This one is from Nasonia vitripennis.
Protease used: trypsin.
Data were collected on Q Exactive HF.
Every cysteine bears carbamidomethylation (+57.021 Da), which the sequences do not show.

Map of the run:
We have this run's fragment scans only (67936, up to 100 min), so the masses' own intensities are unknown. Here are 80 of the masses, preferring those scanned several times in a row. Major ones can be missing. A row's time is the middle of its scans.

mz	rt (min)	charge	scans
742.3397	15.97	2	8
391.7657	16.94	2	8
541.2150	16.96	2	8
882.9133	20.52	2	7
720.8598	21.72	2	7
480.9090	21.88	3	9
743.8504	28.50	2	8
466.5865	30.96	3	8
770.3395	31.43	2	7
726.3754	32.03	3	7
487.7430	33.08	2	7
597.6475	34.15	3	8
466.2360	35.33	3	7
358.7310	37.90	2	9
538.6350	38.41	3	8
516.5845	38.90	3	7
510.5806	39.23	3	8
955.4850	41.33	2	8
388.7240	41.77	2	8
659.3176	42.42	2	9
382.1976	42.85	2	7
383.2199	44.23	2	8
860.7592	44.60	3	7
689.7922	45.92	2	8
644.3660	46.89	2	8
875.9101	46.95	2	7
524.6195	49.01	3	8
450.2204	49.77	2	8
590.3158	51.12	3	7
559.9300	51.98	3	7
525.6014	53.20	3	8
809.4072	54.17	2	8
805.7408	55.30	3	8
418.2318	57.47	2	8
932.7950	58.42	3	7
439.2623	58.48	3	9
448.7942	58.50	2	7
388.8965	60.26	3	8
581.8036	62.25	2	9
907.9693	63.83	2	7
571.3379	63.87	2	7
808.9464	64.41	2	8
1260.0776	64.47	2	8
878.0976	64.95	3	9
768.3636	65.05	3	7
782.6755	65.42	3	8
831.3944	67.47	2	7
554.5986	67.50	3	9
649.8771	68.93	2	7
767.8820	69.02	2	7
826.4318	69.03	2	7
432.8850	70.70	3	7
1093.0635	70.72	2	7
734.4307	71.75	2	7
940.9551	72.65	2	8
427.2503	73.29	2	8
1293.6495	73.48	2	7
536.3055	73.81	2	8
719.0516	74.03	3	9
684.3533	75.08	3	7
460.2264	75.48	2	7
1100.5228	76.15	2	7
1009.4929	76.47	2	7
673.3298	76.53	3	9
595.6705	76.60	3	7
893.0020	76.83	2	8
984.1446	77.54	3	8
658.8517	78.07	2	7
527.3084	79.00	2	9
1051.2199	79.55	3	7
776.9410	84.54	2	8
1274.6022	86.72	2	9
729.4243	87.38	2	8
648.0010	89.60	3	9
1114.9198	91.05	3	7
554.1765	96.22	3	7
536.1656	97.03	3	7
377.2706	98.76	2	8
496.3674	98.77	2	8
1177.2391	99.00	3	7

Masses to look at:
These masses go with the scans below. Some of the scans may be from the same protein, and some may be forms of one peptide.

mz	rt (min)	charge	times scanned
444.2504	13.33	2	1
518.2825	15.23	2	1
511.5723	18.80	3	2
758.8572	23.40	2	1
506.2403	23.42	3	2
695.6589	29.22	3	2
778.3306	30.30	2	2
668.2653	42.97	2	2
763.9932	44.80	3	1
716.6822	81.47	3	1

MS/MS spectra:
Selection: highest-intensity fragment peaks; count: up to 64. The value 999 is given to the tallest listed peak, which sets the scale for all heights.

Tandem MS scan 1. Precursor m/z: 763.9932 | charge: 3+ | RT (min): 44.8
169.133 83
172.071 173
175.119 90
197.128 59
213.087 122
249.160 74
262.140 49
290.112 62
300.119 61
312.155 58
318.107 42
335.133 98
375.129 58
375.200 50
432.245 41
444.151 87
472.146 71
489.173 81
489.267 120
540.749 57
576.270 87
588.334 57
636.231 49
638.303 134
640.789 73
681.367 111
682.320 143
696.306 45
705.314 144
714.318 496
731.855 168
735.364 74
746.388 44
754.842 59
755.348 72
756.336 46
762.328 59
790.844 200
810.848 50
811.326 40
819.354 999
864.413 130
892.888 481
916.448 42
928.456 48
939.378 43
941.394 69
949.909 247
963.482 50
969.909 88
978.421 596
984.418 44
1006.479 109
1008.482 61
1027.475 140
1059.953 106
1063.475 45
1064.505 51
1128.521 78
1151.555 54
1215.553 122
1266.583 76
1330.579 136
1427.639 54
Ranked matches: {"GNYGNFGGNEEAGGGRDWNYR": 0.99}
From: Eukaryotic translation initiation factor 4H (100114300, A0A7M7HD04)
Ion assignments: [(175.119, "y1"), (638.303, "y4"), (540.749, "y9(2+)"), (576.270, "y10(2+)"), (640.789, "y11(2+)"), (705.314, "y12(2+)"), (762.328, "y13(2+)"), (790.844, "y14(2+)"), (819.354, "y15(2+)"), (892.888, "y16(2+)"), (949.909, "y17(2+)"), (978.421, "y18(2+)"), (1059.953, "y19(2+)"), (172.071, "b2"), (335.133, "b3"), (1063.475, "y9-NH3"), (696.306, "y12-H2O(2+)"), (810.848, "y15-NH3(2+)"), (941.394, "y17-NH3(2+)"), (969.909, "y18-NH3(2+)"), (318.107, "b3-NH3"), (375.129, "b4-NH3"), (489.173, "b5-NH3")]
Further peaks fit a co-eluting peptide: VPDSTYEM[Oxidation]VGGLDK, charge 2, m/z 763.86; its peaks: b2 197.128, y2 262.140, b3 312.155, y4 432.245, y5 489.267, y6 588.334, y7 735.364, y8 864.413, b8 939.378, y9 1027.475, y10 1128.521, y11 1215.553, y12 1330.579, y13 1427.639

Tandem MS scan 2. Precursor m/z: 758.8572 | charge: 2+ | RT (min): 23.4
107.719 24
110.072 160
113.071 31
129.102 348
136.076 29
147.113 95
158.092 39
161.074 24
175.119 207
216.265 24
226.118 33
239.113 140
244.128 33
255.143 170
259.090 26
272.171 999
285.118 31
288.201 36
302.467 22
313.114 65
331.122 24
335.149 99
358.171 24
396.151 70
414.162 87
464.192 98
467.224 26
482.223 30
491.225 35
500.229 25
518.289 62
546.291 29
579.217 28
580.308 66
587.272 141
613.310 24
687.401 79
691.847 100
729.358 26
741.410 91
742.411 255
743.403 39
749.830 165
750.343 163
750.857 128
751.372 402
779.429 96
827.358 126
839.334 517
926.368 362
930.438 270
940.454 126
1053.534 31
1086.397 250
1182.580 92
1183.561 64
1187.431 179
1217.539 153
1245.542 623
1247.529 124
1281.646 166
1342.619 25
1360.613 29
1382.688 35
Ranked matches: {"GMQGGRPGGGFGGEPR": 0.60}
From: Eukaryotic translation initiation factor 4H (100114300, A0A7M7HD04), if the peptide is right
Ion assignments: [(175.119, "y1"), (272.171, "y2"), (930.438, "y10"), (587.272, "b6"), (1245.542, "b14"), (158.092, "y1-NH3"), (255.143, "y2-NH3"), (1182.580, "y13-H2O"), (1183.561, "y13-NH3"), (161.074, "a2"), (1217.539, "a14"), (750.343, "parent-NH3(2+)")]

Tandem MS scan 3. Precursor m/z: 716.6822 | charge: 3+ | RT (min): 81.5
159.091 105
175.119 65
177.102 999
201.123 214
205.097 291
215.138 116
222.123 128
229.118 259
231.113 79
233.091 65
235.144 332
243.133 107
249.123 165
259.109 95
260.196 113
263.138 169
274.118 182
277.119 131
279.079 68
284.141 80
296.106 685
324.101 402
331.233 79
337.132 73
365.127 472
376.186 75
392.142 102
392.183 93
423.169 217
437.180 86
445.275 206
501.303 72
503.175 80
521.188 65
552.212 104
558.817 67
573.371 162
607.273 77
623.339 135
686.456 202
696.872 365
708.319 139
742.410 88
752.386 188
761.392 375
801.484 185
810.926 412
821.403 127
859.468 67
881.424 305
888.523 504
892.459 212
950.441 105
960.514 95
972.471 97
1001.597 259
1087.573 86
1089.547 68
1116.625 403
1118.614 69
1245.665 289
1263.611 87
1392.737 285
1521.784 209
Ranked matches: {"GFCYVEFEDLSDLKNAIK": 0.99}
From: Eukaryotic translation initiation factor 4H (100114300, A0A7M7HD04)
Ion assignments: [(260.196, "y2"), (331.233, "y3"), (445.275, "y4"), (573.371, "y5"), (686.456, "y6"), (801.484, "y7"), (888.523, "y8"), (1001.597, "y9"), (501.303, "y9(2+)"), (1116.625, "y10"), (558.817, "y10(2+)"), (1245.665, "y11"), (623.339, "y11(2+)"), (1392.737, "y12"), (696.872, "y12(2+)"), (1521.784, "y13"), (761.392, "y13(2+)"), (810.926, "y14(2+)"), (892.459, "y15(2+)"), (972.471, "y16(2+)"), (205.097, "b2"), (365.127, "b3"), (752.386, "y13-H2O(2+)"), (177.102, "a2"), (337.132, "a3"), (201.123, "internal-LS"), (229.118, "internal-VE"), (235.144, "internal-YV-CO"), (249.123, "internal-EF-CO"), (259.109, "internal-EF-H2O"), (263.138, "internal-YV"), (277.119, "internal-EF"), (296.106, "internal-CY-CO"), (324.101, "internal-CY"), (376.186, "internal-VEF"), (392.142, "internal-FED"), (392.183, "internal-YVE"), (423.169, "internal-CYV"), (521.188, "internal-EFED"), (552.212, "internal-CYVE")]

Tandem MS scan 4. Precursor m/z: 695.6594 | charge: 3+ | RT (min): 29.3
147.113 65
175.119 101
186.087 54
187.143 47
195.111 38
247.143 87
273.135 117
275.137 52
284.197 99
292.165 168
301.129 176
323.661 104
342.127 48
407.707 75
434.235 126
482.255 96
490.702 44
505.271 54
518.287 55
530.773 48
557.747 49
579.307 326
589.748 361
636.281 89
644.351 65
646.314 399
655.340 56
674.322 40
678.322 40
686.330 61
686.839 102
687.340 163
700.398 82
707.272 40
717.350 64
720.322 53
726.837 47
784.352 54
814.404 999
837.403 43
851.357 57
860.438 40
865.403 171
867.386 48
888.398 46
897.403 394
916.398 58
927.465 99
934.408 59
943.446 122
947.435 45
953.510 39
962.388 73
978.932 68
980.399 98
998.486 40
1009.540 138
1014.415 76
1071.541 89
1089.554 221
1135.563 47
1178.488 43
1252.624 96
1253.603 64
Ranked matches: {"KYPEDSFM[Oxidation]KEPAPDTTGR": 0.99}
From: Eukaryotic translation initiation factor 4H (100114300, A0A7M7HD04)
Ion assignments: [(175.119, "y1"), (434.235, "y4"), (275.137, "y5(2+)"), (646.314, "y6"), (323.661, "y6(2+)"), (717.350, "y7"), (814.404, "y8"), (407.707, "y8(2+)"), (943.446, "y9"), (1071.541, "y10"), (726.837, "y13(2+)"), (784.352, "y14(2+)"), (897.403, "y16(2+)"), (978.932, "y17(2+)"), (292.165, "b2"), (195.111, "b3(2+)"), (720.322, "b6"), (867.386, "b7"), (1014.415, "b8"), (636.281, "b10(2+)"), (674.322, "y12-H2O(2+)"), (865.403, "y16-CH4SO(2+)"), (888.398, "y16-H2O(2+)"), (342.127, "internal-PED")]

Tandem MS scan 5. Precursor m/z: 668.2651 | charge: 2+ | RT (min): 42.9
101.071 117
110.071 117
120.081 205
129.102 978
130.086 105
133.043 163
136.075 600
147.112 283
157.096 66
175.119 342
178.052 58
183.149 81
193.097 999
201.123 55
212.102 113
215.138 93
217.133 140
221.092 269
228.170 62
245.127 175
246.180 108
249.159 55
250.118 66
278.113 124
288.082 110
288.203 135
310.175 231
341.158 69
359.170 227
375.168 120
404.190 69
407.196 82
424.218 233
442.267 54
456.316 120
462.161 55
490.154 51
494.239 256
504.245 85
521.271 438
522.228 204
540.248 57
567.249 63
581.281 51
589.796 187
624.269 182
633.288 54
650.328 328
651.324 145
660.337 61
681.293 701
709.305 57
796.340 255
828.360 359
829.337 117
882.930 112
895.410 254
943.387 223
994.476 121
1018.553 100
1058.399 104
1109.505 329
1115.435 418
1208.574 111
Ranked matches: {"GYGDDFGGYNDR": 0.99}
From: Eukaryotic translation initiation factor 4H (100114300, A0A7M7HD04)
Ion assignments: [(175.119, "y1"), (404.190, "y3"), (567.249, "y4"), (624.269, "y5"), (681.293, "y6"), (828.360, "y7"), (943.387, "y8"), (1115.435, "y10"), (221.092, "b2"), (278.113, "b3"), (490.154, "b5-H2O"), (193.097, "a2"), (250.118, "a3"), (288.082, "internal-GDD"), (120.081, "imm. F"), (136.075, "imm. Y")]
Further peaks fit a co-eluting peptide: KVDVVSCVMGSR, charge 2, m/z 668.84; its peaks: b2 228.170, b4 442.267, y6 709.305, y7 796.340, y8 895.410, y9 994.476, y10 1109.505, y11 1208.574

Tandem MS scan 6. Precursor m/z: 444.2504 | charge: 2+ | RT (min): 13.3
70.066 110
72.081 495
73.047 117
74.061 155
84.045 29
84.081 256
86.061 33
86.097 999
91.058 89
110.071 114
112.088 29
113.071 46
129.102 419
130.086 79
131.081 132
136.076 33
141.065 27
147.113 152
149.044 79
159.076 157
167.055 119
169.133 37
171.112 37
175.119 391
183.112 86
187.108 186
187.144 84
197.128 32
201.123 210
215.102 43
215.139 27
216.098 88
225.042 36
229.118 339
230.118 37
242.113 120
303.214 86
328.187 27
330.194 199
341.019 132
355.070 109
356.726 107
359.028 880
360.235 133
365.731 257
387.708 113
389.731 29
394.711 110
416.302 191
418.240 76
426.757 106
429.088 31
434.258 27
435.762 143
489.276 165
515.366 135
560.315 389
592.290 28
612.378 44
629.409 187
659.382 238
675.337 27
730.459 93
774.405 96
Ranked matches: {"IDVAEGKR": 0.99}
From: Eukaryotic translation initiation factor 4H (100114300, A0A7M7HD04)
Ion assignments: [(175.119, "y1"), (303.214, "y2"), (360.235, "y3"), (489.276, "y4"), (560.315, "y5"), (659.382, "y6"), (330.194, "y6(2+)"), (774.405, "y7"), (387.708, "y7(2+)"), (229.118, "b2"), (328.187, "b3"), (201.123, "a2"), (171.112, "internal-VA"), (187.108, "internal-DV-CO"), (215.102, "internal-DV"), (72.081, "imm. V"), (84.045, "imm. E-H2O"), (84.081, "imm. K-NH3"), (86.097, "imm. L/I"), (112.088, "imm. R-NH3")]

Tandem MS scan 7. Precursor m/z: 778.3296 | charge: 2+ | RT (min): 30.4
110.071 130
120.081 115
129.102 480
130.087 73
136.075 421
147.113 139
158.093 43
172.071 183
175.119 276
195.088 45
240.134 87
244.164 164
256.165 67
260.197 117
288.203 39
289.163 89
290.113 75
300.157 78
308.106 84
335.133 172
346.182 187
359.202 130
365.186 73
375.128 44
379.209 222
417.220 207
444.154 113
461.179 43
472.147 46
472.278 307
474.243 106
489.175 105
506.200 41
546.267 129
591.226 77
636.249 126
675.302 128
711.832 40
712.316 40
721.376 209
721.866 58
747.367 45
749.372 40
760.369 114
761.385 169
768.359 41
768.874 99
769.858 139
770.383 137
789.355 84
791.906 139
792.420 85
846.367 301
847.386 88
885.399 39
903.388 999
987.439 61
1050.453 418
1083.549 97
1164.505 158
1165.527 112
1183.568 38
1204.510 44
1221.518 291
Compared with scan 1, the neutral mass is about 734.31 Da lighter. Recurring here: that scan's b2, b3 and y1.
Ranked matches: {"GNYGNFGGNEEAGGGR": 0.99}
From: Eukaryotic translation initiation factor 4H (100114300, A0A7M7HD04)
Ion assignments: [(175.119, "y1"), (289.163, "y3"), (346.182, "y4"), (417.220, "y5"), (546.267, "y6"), (675.302, "y7"), (789.355, "y8"), (846.367, "y9"), (903.388, "y10"), (1050.453, "y11"), (1164.505, "y12"), (1221.518, "y13"), (172.071, "b2"), (335.133, "b3"), (506.200, "b5"), (158.093, "y1-NH3"), (1204.510, "y13-NH3"), (375.128, "b4-NH3"), (489.175, "b5-NH3"), (636.249, "b6-NH3"), (120.081, "imm. F"), (136.075, "imm. Y")]

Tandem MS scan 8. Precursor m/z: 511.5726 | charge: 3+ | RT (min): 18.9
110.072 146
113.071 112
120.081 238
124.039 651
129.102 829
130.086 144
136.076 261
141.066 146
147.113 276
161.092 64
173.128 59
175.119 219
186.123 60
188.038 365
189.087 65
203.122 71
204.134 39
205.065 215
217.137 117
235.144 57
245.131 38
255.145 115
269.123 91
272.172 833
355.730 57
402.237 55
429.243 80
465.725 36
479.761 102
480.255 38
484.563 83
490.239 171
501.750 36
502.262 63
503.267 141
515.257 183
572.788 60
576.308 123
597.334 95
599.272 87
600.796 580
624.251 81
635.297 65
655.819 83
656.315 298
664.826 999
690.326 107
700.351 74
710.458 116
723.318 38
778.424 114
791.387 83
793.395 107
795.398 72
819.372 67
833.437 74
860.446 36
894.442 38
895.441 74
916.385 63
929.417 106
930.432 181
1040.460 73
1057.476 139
Ranked matches: {"GM[Oxidation]QGGRPGGGFGGEPR": 0.90}
From: Eukaryotic translation initiation factor 4H (100114300, A0A7M7HD04)
Ion assignments: [(175.119, "y1"), (272.172, "y2"), (515.257, "y5"), (465.725, "y10(2+)"), (600.796, "y13(2+)"), (664.826, "y14(2+)"), (205.065, "b2"), (255.145, "y2-NH3"), (655.819, "y14-H2O(2+)"), (656.315, "y14-NH3(2+)"), (141.066, "b2-CH4SO"), (269.123, "b3-CH4SO"), (490.239, "parent-CH4SO(3+)"), (120.081, "imm. F")]

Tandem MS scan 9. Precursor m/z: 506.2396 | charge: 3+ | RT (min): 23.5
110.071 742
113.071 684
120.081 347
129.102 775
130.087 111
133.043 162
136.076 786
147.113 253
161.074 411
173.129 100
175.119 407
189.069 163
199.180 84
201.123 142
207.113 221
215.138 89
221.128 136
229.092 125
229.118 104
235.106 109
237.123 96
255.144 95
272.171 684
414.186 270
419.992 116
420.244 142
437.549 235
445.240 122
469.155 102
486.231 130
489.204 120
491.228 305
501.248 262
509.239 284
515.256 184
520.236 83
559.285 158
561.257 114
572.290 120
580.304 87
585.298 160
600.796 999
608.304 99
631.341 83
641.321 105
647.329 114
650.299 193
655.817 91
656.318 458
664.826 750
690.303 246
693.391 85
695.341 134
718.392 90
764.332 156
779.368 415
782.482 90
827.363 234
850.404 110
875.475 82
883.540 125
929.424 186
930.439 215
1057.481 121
Relative to scan 8, the neutral mass is about 16.00 Da lighter. Recurring here: scan 8's y1, y2, y5, y13(2+) and y14(2+). Moved by the same mass: scan 8's b2 to 189.069.
Ranked matches: {"GMQGGRPGGGFGGEPR": 0.90}
From: Eukaryotic translation initiation factor 4H (100114300, A0A7M7HD04)
Ion assignments: [(175.119, "y1"), (272.171, "y2"), (515.256, "y5"), (930.439, "y10"), (572.290, "y12(2+)"), (600.796, "y13(2+)"), (664.826, "y14(2+)"), (189.069, "b2"), (255.144, "y2-NH3"), (655.817, "y14-H2O(2+)"), (656.318, "y14-NH3(2+)"), (161.074, "a2"), (120.081, "imm. F")]

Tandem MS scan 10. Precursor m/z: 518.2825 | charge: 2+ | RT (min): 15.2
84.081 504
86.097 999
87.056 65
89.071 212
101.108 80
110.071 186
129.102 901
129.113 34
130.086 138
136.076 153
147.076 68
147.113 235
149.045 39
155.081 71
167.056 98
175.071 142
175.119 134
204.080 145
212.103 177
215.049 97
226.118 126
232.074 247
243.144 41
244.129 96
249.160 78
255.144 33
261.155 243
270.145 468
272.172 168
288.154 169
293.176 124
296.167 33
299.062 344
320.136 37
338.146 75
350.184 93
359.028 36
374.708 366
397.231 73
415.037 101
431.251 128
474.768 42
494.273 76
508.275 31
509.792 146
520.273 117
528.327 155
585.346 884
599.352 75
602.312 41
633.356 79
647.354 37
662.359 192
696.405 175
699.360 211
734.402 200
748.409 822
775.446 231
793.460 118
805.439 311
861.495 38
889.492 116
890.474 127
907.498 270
Ranked matches: {"SSIYGGAKPR": 0.99}
From: Eukaryotic translation initiation factor 4H (100114300, A0A7M7HD04)
Ion assignments: [(175.119, "y1"), (272.172, "y2"), (528.327, "y5"), (585.346, "y6"), (293.176, "y6(2+)"), (748.409, "y7"), (374.708, "y7(2+)"), (861.495, "y8"), (431.251, "y8(2+)"), (474.768, "y9(2+)"), (175.071, "b2"), (288.154, "b3"), (255.144, "y2-NH3"), (270.145, "b3-H2O"), (147.076, "a2"), (84.081, "imm. K-NH3"), (86.097, "imm. L/I"), (101.108, "imm. K"), (129.113, "imm. R"), (136.076, "imm. Y")]
Further peaks fit a co-eluting peptide: KGGPPGPALNK, charge 2, m/z 518.30; its peaks: y1 147.113, b3 243.144, y2 261.155, b6 494.273, y6 599.352, b8 662.359, y7 696.405, b9 775.446, y8 793.460, b10 889.492, y10 907.498

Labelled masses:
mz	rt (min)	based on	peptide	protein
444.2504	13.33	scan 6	IDVAEGKR	Eukaryotic translation initiation factor 4H (A0A7M7HD04)
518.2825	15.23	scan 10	SSIYGGAKPR	Eukaryotic translation initiation factor 4H (A0A7M7HD04)
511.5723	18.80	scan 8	GM[Oxidation]QGGRPGGGFGGEPR	Eukaryotic translation initiation factor 4H (A0A7M7HD04)
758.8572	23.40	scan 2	GMQGGRPGGGFGGEPR (uncertain)	Eukaryotic translation initiation factor 4H (A0A7M7HD04), if the peptide is right
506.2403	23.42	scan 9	GMQGGRPGGGFGGEPR	Eukaryotic translation initiation factor 4H (A0A7M7HD04)
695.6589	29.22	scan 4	KYPEDSFM[Oxidation]KEPAPDTTGR	Eukaryotic translation initiation factor 4H (A0A7M7HD04)
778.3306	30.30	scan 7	GNYGNFGGNEEAGGGR	Eukaryotic translation initiation factor 4H (A0A7M7HD04)
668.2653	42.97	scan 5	GYGDDFGGYNDR	Eukaryotic translation initiation factor 4H (A0A7M7HD04)
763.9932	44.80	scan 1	GNYGNFGGNEEAGGGRDWNYR	Eukaryotic translation initiation factor 4H (A0A7M7HD04)
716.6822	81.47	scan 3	GFCYVEFEDLSDLKNAIK	Eukaryotic translation initiation factor 4H (A0A7M7HD04)

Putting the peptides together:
- Scans 1, 3, 4, 5, 6, 7, 8, 9 and 10: 8 peptides of Eukaryotic translation initiation factor 4H (100114300, A0A7M7HD04). These scans cover residues 69-86, 100-107, 139-166, 170-190, 228-245 and 269-278 of its 290 residues. Scan 2 may belong here too.